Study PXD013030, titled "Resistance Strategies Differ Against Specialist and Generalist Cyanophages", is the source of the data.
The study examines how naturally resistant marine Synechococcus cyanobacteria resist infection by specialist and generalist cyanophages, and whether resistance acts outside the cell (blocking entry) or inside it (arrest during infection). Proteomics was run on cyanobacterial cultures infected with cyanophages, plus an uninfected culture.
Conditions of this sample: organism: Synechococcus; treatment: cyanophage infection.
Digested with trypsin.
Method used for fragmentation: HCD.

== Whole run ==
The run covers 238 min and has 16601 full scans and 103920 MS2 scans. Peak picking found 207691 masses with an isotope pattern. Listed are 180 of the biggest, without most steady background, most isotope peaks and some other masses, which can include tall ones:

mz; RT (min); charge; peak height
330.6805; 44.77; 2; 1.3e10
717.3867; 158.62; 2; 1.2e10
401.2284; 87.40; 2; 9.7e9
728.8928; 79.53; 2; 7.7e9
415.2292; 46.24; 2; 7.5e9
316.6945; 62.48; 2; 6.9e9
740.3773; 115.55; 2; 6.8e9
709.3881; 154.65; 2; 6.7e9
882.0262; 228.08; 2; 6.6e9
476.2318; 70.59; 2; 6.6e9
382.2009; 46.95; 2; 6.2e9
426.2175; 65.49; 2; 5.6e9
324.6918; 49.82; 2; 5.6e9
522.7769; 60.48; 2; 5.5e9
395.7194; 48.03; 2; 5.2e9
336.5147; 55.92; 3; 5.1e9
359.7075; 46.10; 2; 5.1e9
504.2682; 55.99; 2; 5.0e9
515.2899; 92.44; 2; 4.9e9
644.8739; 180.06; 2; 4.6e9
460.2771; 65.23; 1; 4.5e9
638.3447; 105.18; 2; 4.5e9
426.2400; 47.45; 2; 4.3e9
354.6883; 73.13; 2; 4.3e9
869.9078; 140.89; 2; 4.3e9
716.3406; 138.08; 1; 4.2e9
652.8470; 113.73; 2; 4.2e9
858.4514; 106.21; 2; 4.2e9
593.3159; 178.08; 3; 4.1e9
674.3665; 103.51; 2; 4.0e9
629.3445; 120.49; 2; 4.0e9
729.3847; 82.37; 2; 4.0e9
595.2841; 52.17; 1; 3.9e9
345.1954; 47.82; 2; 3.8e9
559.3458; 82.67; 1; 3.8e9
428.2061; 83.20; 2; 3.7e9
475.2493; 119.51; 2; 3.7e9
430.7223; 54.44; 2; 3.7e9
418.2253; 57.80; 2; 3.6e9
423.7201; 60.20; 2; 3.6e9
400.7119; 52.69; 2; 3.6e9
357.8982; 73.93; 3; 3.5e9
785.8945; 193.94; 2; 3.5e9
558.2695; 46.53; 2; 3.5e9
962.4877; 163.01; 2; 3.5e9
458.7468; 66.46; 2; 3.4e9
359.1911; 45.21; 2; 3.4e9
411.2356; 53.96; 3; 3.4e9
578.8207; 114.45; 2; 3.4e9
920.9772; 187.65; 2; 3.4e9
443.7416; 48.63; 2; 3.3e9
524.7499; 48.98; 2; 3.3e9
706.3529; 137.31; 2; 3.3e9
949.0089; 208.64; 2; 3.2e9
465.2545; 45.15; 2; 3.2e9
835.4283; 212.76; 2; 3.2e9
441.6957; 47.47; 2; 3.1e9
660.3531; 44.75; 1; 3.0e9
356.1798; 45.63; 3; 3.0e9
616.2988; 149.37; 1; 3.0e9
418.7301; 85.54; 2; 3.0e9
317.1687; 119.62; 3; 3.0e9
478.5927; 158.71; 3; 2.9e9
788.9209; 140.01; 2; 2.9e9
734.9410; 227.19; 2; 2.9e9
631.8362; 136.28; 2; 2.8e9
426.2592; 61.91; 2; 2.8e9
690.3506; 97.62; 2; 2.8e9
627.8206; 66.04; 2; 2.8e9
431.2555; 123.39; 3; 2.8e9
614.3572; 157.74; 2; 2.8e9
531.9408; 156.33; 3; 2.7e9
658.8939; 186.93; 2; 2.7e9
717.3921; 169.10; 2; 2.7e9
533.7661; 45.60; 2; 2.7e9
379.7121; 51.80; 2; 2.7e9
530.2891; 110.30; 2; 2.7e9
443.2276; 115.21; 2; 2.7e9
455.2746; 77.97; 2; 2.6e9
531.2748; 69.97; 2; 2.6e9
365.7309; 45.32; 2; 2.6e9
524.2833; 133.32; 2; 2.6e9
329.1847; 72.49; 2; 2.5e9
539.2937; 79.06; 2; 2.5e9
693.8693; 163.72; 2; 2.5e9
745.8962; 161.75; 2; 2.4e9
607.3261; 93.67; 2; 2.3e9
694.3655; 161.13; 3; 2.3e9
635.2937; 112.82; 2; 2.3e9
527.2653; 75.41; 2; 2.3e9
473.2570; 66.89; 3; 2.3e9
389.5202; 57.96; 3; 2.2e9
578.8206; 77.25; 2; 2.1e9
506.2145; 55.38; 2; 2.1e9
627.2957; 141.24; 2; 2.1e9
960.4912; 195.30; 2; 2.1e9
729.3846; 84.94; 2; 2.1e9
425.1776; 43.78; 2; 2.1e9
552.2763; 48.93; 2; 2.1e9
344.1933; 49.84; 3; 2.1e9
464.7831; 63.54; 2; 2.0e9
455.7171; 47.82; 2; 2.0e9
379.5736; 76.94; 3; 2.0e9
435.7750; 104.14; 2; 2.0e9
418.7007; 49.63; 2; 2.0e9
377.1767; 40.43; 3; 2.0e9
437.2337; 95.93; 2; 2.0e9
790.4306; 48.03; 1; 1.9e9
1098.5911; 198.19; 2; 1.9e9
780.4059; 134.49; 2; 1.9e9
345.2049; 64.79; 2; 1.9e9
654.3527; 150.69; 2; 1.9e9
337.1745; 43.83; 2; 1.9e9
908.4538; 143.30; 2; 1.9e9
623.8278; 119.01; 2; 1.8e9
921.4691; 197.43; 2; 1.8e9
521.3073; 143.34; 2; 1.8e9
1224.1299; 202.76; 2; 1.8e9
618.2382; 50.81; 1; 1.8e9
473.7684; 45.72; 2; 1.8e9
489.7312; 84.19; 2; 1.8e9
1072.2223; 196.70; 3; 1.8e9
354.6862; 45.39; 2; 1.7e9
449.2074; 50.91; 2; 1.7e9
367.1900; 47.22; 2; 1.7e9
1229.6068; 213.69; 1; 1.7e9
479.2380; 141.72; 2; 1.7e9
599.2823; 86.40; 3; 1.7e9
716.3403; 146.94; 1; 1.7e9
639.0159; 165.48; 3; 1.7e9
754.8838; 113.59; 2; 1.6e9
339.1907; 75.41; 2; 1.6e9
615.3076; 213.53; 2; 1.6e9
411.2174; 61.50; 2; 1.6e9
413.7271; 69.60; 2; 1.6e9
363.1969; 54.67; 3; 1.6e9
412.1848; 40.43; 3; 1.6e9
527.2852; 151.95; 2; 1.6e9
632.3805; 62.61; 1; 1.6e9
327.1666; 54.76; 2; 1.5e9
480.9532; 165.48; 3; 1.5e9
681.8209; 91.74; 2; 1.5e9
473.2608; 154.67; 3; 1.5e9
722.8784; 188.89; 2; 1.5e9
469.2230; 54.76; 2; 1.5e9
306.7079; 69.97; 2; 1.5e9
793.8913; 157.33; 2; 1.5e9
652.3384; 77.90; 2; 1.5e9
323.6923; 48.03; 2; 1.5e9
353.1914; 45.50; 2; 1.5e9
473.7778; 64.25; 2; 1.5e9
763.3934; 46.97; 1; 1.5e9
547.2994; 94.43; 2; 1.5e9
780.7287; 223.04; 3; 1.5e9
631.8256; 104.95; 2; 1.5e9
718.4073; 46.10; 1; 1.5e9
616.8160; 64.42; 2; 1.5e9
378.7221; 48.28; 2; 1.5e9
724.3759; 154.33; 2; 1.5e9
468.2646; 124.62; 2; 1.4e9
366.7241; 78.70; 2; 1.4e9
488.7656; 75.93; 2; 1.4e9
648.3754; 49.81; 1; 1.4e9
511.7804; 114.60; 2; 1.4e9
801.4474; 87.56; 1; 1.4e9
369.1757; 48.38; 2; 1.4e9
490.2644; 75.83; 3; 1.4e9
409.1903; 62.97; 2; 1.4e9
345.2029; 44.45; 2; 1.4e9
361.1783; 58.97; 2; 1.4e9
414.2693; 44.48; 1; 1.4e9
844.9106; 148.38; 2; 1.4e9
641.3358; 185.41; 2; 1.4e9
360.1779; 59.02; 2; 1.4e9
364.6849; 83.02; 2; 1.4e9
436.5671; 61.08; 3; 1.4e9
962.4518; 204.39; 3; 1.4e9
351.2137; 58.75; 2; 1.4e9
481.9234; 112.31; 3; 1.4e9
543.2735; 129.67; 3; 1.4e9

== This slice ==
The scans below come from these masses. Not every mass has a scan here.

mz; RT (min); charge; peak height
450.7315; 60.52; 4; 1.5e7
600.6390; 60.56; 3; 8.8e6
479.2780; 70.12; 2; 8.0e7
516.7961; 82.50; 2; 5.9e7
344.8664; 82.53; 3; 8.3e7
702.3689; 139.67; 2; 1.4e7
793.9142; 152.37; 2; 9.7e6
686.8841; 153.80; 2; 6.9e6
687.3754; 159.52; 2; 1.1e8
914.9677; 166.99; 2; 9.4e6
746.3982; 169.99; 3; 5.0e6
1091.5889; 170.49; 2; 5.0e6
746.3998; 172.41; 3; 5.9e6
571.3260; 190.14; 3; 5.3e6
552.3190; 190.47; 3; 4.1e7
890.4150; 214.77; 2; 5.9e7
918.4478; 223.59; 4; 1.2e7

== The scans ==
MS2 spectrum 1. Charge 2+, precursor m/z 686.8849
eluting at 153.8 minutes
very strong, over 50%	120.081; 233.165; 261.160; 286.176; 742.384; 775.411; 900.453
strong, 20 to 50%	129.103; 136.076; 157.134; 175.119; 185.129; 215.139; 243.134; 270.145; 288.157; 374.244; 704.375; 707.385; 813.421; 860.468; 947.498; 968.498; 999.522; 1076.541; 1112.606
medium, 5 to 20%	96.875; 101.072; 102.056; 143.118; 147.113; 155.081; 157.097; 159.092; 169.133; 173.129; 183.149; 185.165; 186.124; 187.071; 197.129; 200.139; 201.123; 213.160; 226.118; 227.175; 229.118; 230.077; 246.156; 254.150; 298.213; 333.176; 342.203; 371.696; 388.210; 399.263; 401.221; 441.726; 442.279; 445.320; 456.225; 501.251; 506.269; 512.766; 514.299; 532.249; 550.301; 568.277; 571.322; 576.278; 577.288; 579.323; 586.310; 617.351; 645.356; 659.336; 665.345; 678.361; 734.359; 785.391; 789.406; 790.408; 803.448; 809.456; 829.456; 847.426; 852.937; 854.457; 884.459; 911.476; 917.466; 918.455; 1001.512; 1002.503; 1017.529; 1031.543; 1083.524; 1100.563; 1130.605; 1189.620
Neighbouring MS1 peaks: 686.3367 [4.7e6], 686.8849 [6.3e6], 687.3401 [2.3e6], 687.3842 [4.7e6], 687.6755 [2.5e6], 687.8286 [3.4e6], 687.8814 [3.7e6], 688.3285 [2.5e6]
Peak labels: y9 (900.453) | y7 (742.384) | b2 (261.160) | Imm-F (120.081) | a2 (233.165) | b3 (374.244) | y10 (999.522) | y1 (175.119) | y11 (1112.606) | y8 (813.421) | Imm-E (102.056) | y9-H2O 2+ (441.726) | y7 2+ (371.696) | y5 (532.249)
Interpretation: FILVSAPIGNGER, secure
Likely co-fragmented peptide: ALLESGVSPMTLR, charge 2, m/z 687.38; its peaks: b2 (185.129) | b3 (298.213) | y6 (704.375) | y7 (803.448) | b9 (854.457) | y8 (860.468) | y9 (947.498) | y10 (1076.541) | y11 (1189.620)

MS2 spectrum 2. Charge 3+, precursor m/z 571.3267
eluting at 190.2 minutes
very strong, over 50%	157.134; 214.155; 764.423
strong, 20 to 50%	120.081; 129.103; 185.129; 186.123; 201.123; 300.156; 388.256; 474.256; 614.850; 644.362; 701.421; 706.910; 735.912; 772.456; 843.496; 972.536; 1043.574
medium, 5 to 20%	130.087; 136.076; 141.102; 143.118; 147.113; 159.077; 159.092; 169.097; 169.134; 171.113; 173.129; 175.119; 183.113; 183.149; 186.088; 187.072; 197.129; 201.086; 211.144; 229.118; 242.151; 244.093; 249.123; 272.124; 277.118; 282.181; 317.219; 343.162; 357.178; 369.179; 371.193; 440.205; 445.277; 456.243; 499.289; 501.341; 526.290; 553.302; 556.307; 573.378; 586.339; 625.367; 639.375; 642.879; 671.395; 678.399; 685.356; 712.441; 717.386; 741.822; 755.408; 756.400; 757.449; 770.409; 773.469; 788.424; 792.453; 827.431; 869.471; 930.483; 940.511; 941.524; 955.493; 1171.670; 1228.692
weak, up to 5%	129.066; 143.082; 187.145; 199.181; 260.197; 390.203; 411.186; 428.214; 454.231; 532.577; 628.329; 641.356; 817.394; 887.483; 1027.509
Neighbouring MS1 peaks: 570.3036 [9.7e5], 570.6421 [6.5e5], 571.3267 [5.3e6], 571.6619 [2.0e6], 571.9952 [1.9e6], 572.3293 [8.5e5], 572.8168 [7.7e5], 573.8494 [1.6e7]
Peak labels: a2 (157.134) | y15 2+ (764.423) | y11 (1043.574) | b2 (185.129) | y1-H2O (129.103) | y7 (701.421) | b3 (300.156) | y12 2+ (614.850) | y4 (388.256) | y14 2+ (706.910) | y9 (843.496) | y10 (972.536) | y8 (772.456) | internal LD-CO (201.123) | y3 (317.219) | y1 (147.113) | internal LD (229.118) | y5 (501.341) | y13 2+ (671.395) | internal IAG (242.151) | internal GL-CO (143.118) | b4 (371.193) | internal DA (187.072) | internal AEA (272.124) | internal AE (201.086) | y12 (1228.692) | y1-NH3 (130.087) | internal IK[Carbamidomethyl]AE (499.289) | b8 (869.471) | internal AEAA (343.162) | b9 (940.511) | internal GL (171.113) | internal DA-CO (159.077) | internal AG (129.066) | internal AA (143.082) | y2 (260.197)
Interpretation: ALDAIK[Carbamidomethyl]AEAAEAIAGLK, uncertain; [Carbamidomethyl]-ALDAIKAEAAEAIAGLK, outside chance; ALD[Carbamidomethyl]AIKAEAAEAIAGLK, outside chance
The site of the modification is ambiguous.

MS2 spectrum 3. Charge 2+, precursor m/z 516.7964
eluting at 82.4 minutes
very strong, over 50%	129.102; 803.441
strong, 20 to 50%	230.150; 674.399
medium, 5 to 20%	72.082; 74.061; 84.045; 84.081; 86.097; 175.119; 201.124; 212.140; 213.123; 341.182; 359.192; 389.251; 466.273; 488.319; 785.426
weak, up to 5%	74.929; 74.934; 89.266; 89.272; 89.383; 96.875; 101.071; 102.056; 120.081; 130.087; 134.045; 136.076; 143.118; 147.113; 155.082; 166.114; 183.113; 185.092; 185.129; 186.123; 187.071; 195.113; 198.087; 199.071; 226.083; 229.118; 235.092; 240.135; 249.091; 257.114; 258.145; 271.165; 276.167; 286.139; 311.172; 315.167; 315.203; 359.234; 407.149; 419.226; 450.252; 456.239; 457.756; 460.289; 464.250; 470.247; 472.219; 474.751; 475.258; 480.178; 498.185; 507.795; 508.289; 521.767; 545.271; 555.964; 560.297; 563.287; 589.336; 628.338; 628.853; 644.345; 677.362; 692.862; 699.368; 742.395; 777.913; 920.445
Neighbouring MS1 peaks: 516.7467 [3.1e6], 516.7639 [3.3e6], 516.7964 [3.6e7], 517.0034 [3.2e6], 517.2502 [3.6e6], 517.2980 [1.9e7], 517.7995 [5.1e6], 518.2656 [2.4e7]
Peak labels: y6 (803.441) | y5 (674.399) | b2 (230.150) | y4 (488.319) | Imm-L/I (86.097) | y7 2+ (466.273) | b3 (359.192) | Imm-K-NH3 (84.081) | Imm-E-H2O (84.045) | Imm-V (72.082) | y3 (389.251) | y1 (175.119) | b2-H2O (212.140) | a1 (74.061) | b2-NH3 (213.123) | b3-H2O (341.182) | y6-H2O (785.426) | y2 (276.167) | p-H2O 2+ (507.795) | Imm-E (102.056) | b4 (545.271) | internal KE-H2O (240.135) | y7-NH3 2+ (457.756) | b5 (644.345) | internal KE (258.145)
Interpretation: TKEWVITR, secure

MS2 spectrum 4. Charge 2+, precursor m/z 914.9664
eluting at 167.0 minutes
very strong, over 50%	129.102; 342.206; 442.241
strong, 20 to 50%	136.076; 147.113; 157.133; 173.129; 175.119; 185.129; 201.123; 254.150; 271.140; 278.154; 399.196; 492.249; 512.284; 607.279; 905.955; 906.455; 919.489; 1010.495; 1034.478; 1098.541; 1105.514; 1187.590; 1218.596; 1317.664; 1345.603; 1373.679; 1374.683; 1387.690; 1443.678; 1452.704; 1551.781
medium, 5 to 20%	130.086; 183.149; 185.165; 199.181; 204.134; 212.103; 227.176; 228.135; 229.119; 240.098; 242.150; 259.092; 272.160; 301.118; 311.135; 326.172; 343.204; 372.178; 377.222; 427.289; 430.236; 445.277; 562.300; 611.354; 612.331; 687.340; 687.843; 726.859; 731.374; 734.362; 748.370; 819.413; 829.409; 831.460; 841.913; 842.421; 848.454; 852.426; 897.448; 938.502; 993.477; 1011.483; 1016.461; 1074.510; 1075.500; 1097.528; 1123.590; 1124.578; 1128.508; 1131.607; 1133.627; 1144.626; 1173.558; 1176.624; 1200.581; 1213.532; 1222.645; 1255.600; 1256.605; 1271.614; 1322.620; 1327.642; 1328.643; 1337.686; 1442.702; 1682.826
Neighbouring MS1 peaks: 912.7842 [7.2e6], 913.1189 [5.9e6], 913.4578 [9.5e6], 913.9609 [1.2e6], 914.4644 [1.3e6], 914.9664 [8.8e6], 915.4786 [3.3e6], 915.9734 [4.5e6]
Peak labels: b4 (442.241) | y1-H2O (129.102) | y13 (1387.690) | y2 (278.154) | y1 (147.113) | p-NH3 2+ (906.455) | b14 (1452.704) | b10 (1010.495) | b15 (1551.781) | y5 (607.279) | p-H2O 2+ (905.955) | y4 (492.249) | internal SAL-H2O (254.150) | b13 (1337.686) | internal SAL (272.160) | y1-NH3 (130.086) | b11 (1123.590) | b8 (852.426) | b16 2+ M+1 (842.421) | b16 (1682.826) | b14 2+ (726.859) | y3 (377.222) | b12 (1222.645) | b11 2+ (562.300) | internal LDP (326.172) | b16 2+ (841.913) | b10-NH3 (993.477)
Interpretation: GRLDPNQASALVDDVMK, secure

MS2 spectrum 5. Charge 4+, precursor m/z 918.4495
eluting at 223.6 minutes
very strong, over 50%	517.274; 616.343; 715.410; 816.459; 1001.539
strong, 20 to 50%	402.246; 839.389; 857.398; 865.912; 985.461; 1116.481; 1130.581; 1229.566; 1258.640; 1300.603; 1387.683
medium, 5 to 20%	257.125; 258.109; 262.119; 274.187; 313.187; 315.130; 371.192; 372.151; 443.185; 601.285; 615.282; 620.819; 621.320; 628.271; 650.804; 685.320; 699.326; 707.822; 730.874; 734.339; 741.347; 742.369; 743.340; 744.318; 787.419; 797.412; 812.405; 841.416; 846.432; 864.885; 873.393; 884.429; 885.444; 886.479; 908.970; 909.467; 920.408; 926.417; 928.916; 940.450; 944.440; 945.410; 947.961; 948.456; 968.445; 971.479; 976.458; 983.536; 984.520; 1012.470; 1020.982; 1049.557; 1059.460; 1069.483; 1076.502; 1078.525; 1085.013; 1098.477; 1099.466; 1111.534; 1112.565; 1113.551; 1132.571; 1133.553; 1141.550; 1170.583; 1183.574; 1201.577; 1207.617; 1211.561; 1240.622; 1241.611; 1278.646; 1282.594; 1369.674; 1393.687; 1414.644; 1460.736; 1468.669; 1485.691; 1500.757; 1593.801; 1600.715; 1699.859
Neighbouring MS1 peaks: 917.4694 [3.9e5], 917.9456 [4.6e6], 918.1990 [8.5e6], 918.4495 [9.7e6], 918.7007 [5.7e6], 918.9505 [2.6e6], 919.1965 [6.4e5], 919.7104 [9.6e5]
Peak labels: y5 (616.343) | y7 (816.459) | y9 (1001.539) | y6 (715.410) | y4 (517.274) | b7 (857.398) | y10 (1130.581) | b11 (1229.566) | b10 (1116.481) | y11 (1258.640) | b12 (1300.603) | y3 (402.246) | b18 2+ (985.461) | y12 (1387.683) | b7-H2O (839.389) | b17 2+ (928.916) | b14 2+ (743.340) | b8 (944.440) | b9 (1059.460) | b17-NH3 2+ (920.408) | internal EQ (258.109) | b10-H2O (1098.477) | b6 (744.318) | y9-NH3 (984.520) | b11-H2O (1211.561) | y11-NH3 (1241.611) | y2 (274.187) | b14 (1485.691) | internal QLE (371.192) | y11-H2O 2+ M+1 (621.320) | y13 (1500.757) | internal DQQ (372.151) | b8-H2O (926.417) | internal ADQ (315.130) | b21 2+ (1141.550) | y10-NH3 (1113.551) | b20 2+ (1085.013) | internal QLA (313.187) | b15 (1600.715) | y10-H2O (1112.565) | b19-NH3 2+ (1012.470) | b12-H2O (1282.594) | b13 (1414.644) | b19 2+ (1020.982) | b14-H2O 2+ (734.339) | y13-NH3 2+ (742.369) | b18-H2O 2+ (976.458) | b20-NH3 2+ (1076.502) | y12-H2O (1369.674) | y9-H2O (983.536) | y15 (1699.859) | b12 2+ (650.804) | b13 2+ (707.822) | y11-H2O 2+ (620.819) | a11 (1201.577) | b16 2+ (864.885) | b14-NH3 (1468.669) | internal QQ (257.125) | y11-H2O (1240.622)
Interpretation: EEAEREISN[Deamidated]GIANADQQLAQLEQEGQTVVDQVR via the M+2 peak, probable

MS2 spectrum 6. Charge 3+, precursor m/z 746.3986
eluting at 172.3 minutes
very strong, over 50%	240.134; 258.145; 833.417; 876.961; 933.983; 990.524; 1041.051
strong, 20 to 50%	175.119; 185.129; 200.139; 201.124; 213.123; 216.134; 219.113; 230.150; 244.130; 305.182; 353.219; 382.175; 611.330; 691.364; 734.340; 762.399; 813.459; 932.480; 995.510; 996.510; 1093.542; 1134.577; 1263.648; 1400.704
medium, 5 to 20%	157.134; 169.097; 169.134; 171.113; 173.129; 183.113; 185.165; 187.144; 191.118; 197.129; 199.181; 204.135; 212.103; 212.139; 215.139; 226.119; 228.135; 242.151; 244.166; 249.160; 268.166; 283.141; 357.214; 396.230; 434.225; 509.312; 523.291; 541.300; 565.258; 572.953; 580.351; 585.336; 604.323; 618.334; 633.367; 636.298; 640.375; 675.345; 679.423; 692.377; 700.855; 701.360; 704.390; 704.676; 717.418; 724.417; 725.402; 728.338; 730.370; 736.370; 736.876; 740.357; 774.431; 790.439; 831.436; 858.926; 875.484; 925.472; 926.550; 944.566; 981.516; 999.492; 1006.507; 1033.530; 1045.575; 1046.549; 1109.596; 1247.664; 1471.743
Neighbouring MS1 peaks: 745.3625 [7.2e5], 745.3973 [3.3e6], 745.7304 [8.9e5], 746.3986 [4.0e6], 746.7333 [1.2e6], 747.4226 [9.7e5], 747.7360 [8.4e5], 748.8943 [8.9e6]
Peak labels: y18 2+ (876.961) | y20 2+ (990.524) | y19 2+ (933.983) | b2-H2O (240.134) | y21 2+ (1041.051) | b2 (258.145) | b3-H2O (353.219) | a2 (230.150) | y13 (1263.648) | internal VGS (244.130) | y11 (1093.542) | y7 (691.364) | y14 (1400.704) | y3 (305.182) | y15 2+ M+1 (736.876) | y2 (204.135) | y14 2+ M+1 (701.360) | y10 (1006.507) | y15 (1471.743) | y4 (434.225) | y15 2+ (736.370) | internal VGSI (357.214) | internal VGS-H2O (226.119) | y14 2+ (700.855) | y19-NH3 2+ (925.472) | y8 (790.439) | internal NPA (283.141) | y20-H2O 2+ (981.516)
Interpretation: [Carbamidomethyl]-VTINPALAHGISSEVGSIETGK, favoured

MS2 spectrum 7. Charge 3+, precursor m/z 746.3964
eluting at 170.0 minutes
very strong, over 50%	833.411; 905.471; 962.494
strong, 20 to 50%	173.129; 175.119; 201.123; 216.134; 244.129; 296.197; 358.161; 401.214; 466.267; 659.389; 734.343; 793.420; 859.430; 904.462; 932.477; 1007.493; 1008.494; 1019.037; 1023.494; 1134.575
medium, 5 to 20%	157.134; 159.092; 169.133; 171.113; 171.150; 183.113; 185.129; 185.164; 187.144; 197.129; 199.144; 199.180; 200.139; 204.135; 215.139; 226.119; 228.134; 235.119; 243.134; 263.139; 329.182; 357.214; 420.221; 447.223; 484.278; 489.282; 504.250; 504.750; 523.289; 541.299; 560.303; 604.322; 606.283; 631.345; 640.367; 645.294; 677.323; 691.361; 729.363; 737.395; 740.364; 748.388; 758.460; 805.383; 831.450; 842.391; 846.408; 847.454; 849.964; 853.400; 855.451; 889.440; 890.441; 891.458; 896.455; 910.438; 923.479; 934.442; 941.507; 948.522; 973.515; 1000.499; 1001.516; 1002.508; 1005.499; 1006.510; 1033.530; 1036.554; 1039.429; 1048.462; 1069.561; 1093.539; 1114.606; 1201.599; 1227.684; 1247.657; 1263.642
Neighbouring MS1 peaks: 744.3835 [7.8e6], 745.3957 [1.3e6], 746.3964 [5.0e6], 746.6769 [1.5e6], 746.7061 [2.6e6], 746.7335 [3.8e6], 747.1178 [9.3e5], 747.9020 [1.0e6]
Peak labels: no assignments
Interpretation: no confident match

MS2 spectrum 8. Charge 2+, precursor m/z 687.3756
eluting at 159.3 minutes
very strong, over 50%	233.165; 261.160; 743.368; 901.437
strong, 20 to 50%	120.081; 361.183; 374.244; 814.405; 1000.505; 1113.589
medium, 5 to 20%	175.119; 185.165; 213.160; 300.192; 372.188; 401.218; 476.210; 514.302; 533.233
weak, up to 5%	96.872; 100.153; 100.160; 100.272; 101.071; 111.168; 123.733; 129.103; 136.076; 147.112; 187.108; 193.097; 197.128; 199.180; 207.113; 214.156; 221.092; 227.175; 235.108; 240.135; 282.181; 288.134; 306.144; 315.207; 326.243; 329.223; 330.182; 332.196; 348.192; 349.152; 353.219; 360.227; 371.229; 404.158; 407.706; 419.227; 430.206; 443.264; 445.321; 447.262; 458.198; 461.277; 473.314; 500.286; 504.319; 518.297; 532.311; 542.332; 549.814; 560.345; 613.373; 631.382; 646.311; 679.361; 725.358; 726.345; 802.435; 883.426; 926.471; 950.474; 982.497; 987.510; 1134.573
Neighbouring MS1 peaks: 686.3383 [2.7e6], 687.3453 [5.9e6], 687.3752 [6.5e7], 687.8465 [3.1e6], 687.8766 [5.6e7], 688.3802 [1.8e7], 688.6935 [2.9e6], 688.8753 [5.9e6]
Compared with scan 1, the neutral mass is about 0.98 Da heavier. Shared peaks include scan 1's b2, b3 and y1. Shifted by that mass, divided by the ion's charge: that scan's y5 to 533.233, y7 to 743.368, y7 2+ to 372.188, y8 to 814.405, y9 to 901.437.
Peak labels: y9 (901.437) | y7 (743.368) | b2 (261.160) | a2 (233.165) | b3 (374.244) | y3 (361.183) | y10 (1000.505) | y11 (1113.589) | Imm-F (120.081) | y8 (814.405) | internal LV-CO (185.165) | internal LV (213.160) | y1 (175.119) | y5 (533.233) | y7 2+ (372.188) | y4 (476.210) | internal LVS (300.192) | internal API (282.181) | y4-H2O (458.198) | b4 (473.314) | internal IL (227.175) | y7-NH3 (726.345) | y6 (646.311) | y7-H2O (725.358) | internal VS (187.108) | internal ILV (326.243) | internal LVSA (371.229) | y9-H2O (883.426) | b5-H2O (542.332) | b6 (631.382) | b5 (560.345) | b6-H2O (613.373) | internal IL-CO (199.180) | y8 2+ (407.706) | y10-H2O (982.497)
Interpretation: FILVSAPIGN[Deamidated]GER, secure

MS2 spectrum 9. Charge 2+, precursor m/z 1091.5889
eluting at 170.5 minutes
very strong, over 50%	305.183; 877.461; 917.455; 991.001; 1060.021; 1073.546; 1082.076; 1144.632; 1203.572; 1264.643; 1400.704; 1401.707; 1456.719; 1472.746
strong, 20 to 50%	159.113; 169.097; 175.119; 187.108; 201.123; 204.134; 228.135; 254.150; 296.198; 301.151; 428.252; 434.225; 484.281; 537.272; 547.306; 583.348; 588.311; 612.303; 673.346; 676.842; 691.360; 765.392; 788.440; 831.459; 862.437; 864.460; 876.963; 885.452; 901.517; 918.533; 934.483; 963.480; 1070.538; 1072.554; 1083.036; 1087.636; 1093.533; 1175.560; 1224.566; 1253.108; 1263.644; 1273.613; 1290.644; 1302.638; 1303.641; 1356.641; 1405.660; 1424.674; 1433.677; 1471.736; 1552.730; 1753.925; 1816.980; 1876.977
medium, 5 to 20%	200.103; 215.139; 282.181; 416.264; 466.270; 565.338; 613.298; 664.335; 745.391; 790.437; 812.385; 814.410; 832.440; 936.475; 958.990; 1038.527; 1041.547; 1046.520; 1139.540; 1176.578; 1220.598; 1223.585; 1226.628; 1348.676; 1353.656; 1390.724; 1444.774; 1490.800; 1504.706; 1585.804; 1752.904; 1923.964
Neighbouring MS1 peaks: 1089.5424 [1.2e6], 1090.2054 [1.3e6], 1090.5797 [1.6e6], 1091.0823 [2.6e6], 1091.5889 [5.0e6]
Peak labels: y18 2+ M+1 (877.461) | y14 M+1 (1401.707) | p-NH3 2+ (1082.076) | y13 M+1 (1264.643) | y15 M+1 (1472.746) | y14 (1400.704) | y3 (305.183) | y13 (1263.644) | y4 (434.225) | y18 2+ (876.963) | y15 (1471.736) | y7 (691.360) | y2-NH3 (187.108) | y2 (204.134) | b16-NH3 2+ (765.392) | y11 (1093.533) | b11 (1087.636) | b2 (201.123) | y5 (547.306) | b4 (428.252) | b3-H2O (296.198) | y7-H2O (673.346) | y8 (790.437) | y18 (1752.904) | b14 (1390.724) | internal PAL (282.181) | b15 2+ (745.391)
Interpretation: VTINPALAHGISSEVGSIETGK via the M+2 peak, secure

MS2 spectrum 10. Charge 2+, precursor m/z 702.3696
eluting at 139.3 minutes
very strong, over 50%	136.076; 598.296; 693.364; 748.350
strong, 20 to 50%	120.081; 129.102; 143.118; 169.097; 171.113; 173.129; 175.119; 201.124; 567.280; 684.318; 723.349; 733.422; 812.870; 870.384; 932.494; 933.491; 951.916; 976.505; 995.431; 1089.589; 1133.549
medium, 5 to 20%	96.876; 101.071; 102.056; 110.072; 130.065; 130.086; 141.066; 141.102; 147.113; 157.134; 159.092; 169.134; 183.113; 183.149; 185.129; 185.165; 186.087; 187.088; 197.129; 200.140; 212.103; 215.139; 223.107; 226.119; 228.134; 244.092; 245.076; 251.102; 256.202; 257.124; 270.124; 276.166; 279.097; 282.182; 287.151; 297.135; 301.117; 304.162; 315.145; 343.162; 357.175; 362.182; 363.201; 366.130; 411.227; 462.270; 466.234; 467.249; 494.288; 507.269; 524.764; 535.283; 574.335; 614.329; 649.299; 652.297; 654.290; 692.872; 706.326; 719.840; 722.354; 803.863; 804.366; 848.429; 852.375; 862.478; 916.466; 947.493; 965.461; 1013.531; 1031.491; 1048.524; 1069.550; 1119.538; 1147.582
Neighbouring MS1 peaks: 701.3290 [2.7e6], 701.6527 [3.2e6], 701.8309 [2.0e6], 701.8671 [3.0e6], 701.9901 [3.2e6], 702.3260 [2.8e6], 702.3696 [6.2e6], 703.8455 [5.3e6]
Peak labels: p-H2O 2+ (693.364) | y1 (175.119) | y9 (976.505) | y7 (733.422) | y10 (1089.589) | a1 (101.071) | a2 (287.151) | y3 (363.201) | b2 (315.145) | Imm-E (102.056) | y4 (462.270) | b2-H2O (297.135) | Imm-W (159.092) | b5-NH3 (654.290) | y2 (276.166)
Interpretation: QWLNEGTIVSTR, secure

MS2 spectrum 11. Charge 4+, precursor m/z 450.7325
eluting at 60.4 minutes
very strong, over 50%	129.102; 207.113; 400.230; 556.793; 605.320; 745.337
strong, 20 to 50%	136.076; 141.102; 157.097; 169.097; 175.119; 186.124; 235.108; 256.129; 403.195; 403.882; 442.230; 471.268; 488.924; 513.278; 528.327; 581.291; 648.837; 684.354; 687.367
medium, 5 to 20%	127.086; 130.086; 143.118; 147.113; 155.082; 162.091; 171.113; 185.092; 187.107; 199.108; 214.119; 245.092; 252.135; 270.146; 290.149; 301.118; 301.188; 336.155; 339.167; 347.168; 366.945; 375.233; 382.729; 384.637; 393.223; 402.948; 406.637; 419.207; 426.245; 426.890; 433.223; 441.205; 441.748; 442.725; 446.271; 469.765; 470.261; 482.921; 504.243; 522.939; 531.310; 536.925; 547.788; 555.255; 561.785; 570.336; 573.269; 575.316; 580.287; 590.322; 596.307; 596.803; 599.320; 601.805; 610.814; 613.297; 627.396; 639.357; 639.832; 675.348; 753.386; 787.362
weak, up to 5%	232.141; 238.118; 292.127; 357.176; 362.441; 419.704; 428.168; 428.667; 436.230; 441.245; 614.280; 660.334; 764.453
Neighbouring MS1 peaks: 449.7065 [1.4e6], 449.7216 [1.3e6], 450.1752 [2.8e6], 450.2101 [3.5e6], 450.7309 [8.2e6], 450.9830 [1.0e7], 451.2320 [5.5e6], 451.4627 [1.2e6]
Peak labels: a2 (207.113) | y11 2+ (605.320) | y3 (400.230) | y10 2+ (556.793) | y9 2+ (513.278) | y1 (175.119) | b2 (235.108) | y11 3+ (403.882) | y12 2+ (648.837) | internal PA (169.097) | internal PA-CO (141.102) | y14 3+ (488.924) | y4 (528.327) | internal SP-CO (157.097) | internal PAS (256.129) | y13 2+ (684.354) | y5 (627.396) | b6-H2O (573.269) | internal TP-CO (171.113) | b3 (336.155) | y8 2+ (469.765) | y14 4+ (366.945) | y12-H2O 2+ (639.832) | internal TP (199.108) | y11-NH3 2+ (596.803) | y10-H2O 2+ (547.788) | internal TPA-H2O (252.135) | y13-H2O 2+ (675.348) | y6 2+ (382.729) | internal SP (185.092) | internal TPA (270.146) | y7 2+ (426.245) | b5 (504.243) | internal TPAS (357.176) | internal PAS-H2O (238.118) | y6 (764.453)
Interpretation: SFTPASPSSSSHVKPQR, secure

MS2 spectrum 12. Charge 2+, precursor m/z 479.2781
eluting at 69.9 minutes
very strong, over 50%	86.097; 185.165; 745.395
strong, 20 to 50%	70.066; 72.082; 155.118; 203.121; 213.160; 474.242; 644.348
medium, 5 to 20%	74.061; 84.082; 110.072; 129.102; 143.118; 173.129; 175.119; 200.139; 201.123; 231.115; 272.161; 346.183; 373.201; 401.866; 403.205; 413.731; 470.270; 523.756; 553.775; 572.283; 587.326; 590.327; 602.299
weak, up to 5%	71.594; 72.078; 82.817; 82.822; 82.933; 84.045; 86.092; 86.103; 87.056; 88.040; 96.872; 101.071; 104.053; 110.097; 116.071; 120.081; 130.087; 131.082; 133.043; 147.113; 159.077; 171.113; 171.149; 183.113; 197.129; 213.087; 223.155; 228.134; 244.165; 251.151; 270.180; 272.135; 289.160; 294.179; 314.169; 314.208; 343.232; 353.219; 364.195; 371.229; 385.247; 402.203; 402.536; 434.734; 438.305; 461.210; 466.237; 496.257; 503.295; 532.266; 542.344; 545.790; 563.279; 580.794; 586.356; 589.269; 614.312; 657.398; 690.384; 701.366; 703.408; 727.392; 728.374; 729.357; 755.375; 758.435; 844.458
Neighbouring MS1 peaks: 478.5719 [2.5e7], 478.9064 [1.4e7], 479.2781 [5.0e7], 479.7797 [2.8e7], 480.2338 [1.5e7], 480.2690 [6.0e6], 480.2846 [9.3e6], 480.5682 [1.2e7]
Peak labels: a2 (185.165) | y7 (745.395) | Imm-L/I (86.097) | b2 (213.160) | Imm-V (72.082) | y4 (474.242) | y6 (644.348) | y1 (175.119) | y8-H2O 2+ (413.731) | internal VT-CO (173.129) | y5 (587.326) | Imm-T (74.061) | p-H2O 2+ (470.270) | internal VT (201.123) | y3 (403.205) | internal GI-CO (143.118) | y7 2+ (373.201) | internal TGI (272.161) | y8 (844.458) | internal TG (159.077) | y7-NH3 (728.374) | Imm-N (87.056) | y7-H2O 2+ (364.195) | b3 (314.208) | b4-H2O (353.219) | b4 (371.229) | y2 (289.160) | internal GI (171.113) | y2-NH3 (272.135) | a4 (343.232) | y7-H2O (727.392) | internal TG-CO (131.082) | internal VT-H2O (183.113)
Interpretation: LVTGIANNR, secure

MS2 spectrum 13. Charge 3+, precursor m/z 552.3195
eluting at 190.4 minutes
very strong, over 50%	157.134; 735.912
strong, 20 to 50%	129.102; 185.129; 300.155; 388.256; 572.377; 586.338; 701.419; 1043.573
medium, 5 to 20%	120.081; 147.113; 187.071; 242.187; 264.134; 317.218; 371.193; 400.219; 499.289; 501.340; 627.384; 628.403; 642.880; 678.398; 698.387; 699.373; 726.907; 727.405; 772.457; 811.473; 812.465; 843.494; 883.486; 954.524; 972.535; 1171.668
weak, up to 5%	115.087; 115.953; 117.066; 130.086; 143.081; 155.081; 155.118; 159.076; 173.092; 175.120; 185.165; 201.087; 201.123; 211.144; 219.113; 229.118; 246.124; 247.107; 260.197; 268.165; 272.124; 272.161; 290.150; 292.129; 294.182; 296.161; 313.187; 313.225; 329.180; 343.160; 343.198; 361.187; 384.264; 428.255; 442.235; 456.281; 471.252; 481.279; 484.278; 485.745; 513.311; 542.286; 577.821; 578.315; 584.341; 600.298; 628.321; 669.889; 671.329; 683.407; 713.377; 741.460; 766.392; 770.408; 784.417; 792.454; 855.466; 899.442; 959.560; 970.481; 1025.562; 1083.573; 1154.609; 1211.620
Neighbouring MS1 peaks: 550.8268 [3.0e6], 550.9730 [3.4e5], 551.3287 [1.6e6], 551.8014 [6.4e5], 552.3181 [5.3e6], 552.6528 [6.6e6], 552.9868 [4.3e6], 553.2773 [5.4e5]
Peak labels: a2 (157.134) | y15 2+ (735.912) | y1-H2O (129.102) | b2 (185.129) | y11 (1043.573) | y12 2+ (586.338) | y6 (572.377) | y7 (701.419) | y4 (388.256) | b3 (300.155) | y10 (972.535) | y8 (772.457) | y14 2+ (678.398) | y9 (843.494) | y3 (317.218) | y5 (501.340) | b9 (883.486) | y12 (1171.668) | y13 2+ (642.880) | b4 (371.193) | y1 (147.113) | y15-NH3 2+ (727.405) | y15-H2O 2+ (726.907) | internal KAEA (400.219) | b10 (954.524) | internal DA (187.071) | y2-H2O (242.187) | y16 2+ (792.454) | internal LD (229.118) | internal AE (201.087) | b7 (683.407) | y1-NH3 (130.086) | y2 (260.197) | b5 (484.278) | b11 2+ (542.286) | internal AE-CO (173.092) | internal AEA (272.124) | internal AA (143.081) | y11-H2O (1025.562) | y12-NH3 2+ (577.821) | b12 (1154.609) | a3 (272.161) | b11 (1083.573) | internal LD-CO (201.123) | internal AA-CO (115.087) | internal KAE (329.180) | internal AIKA (384.264) | internal AIAG (313.187) | internal DA-CO (159.076) | a4 (343.198) | a5 (456.281) | internal AEAA (343.160) | y14-NH3 2+ (669.889) | internal AIK (313.225)
Interpretation: ALDAIKAEAAEAIAGLK, secure

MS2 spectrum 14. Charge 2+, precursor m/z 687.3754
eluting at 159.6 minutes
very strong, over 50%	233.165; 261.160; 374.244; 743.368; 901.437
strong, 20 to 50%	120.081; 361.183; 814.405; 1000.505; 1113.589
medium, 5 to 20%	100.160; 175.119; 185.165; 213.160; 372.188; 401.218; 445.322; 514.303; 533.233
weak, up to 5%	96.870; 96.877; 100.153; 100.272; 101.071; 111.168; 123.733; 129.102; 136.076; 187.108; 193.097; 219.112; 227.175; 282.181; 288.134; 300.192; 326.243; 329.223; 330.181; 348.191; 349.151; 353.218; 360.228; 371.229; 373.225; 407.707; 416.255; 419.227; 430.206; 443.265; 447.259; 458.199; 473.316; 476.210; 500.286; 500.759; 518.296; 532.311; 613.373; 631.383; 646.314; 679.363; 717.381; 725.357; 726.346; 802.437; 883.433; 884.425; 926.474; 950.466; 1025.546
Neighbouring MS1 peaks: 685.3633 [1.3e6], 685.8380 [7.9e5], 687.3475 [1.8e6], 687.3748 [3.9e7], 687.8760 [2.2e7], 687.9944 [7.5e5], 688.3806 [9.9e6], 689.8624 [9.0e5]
Same precursor as scan 8 and at about the same time. Shared peaks include that scan's y6, y7, y7 2+, y8, y8 2+, y9, y10 and y11.
Peak labels: y9 (901.437) | y7 (743.368) | b2 (261.160) | a2 (233.165) | b3 (374.244) | y10 (1000.505) | y3 (361.183) | y11 (1113.589) | y8 (814.405) | Imm-F (120.081) | internal LV-CO (185.165) | internal LV (213.160) | y7 2+ (372.188) | y5 (533.233) | y1 (175.119) | y4 (476.210) | b4 (473.316) | internal LVS (300.192) | internal IL (227.175) | internal API (282.181) | y4-H2O (458.199) | y7-NH3 (726.346) | y7-H2O (725.357) | y9-H2O (883.433) | b6 (631.383) | internal LVSA (371.229) | internal ILV (326.243) | y6 (646.314) | internal VS (187.108) | y8 2+ (407.707) | b6-H2O (613.373) | y10 2+ (500.759)
Interpretation: FILVSAPIGN[Deamidated]GER, secure

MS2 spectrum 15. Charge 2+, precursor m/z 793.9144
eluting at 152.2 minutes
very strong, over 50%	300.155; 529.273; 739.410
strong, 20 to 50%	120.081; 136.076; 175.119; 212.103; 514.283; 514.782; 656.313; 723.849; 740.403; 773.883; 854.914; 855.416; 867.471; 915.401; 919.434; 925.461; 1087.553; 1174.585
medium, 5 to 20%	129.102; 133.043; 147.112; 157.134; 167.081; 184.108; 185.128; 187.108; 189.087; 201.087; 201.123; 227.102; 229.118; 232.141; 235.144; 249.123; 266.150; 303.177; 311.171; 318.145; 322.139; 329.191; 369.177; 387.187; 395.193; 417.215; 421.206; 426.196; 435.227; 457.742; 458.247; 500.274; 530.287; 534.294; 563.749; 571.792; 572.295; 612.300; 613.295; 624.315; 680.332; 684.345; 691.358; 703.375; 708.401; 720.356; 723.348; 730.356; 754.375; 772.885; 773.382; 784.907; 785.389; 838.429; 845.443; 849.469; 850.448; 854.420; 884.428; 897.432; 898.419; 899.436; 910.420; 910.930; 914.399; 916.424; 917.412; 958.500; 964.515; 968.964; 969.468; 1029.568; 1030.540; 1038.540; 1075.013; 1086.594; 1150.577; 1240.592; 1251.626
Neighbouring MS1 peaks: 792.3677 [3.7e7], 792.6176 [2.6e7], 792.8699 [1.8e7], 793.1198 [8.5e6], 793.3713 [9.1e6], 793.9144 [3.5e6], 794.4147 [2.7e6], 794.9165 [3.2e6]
Peak labels: y7 (739.410) | y5 (529.273) | b3 (300.155) | y11 (1174.585) | y10 (1087.553) | y1 (175.119) | Imm-Y (136.076) | y8 (867.471) | y9 (1030.540) | b2 (185.128) | a2 (157.134) | y8-NH3 (850.448) | y3 (303.177) | internal LSGY (421.206) | y2 (232.141) | b5 (500.274) | p-H2O 2+ (784.907) | b7 (720.356)
Interpretation: ALDLSGYQPIPEAGR, secure

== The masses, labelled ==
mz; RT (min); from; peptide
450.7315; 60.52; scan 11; SFTPASPSSSSHVKPQR
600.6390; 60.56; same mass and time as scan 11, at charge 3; SFTPASPSSSSHVKPQR
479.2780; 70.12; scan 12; LVTGIANNR
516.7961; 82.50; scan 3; TKEWVITR
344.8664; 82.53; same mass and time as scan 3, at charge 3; TKEWVITR
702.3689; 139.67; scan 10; QWLNEGTIVSTR
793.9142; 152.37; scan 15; ALDLSGYQPIPEAGR
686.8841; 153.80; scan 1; FILVSAPIGNGER
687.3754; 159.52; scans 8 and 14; FILVSAPIGN[Deamidated]GER
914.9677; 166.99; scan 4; GRLDPNQASALVDDVMK
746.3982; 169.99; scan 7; unassigned
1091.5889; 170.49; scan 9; VTINPALAHGISSEVGSIETGK via the M+2 peak
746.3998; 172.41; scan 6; [Carbamidomethyl]-VTINPALAHGISSEVGSIETGK (uncertain)
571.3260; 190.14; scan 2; ALDAIK[Carbamidomethyl]AEAAEAIAGLK (only a guess)
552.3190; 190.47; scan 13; ALDAIKAEAAEAIAGLK
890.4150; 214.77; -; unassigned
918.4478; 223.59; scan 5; EEAEREISN[Deamidated]GIANADQQLAQLEQEGQTVVDQVR via the M+2 peak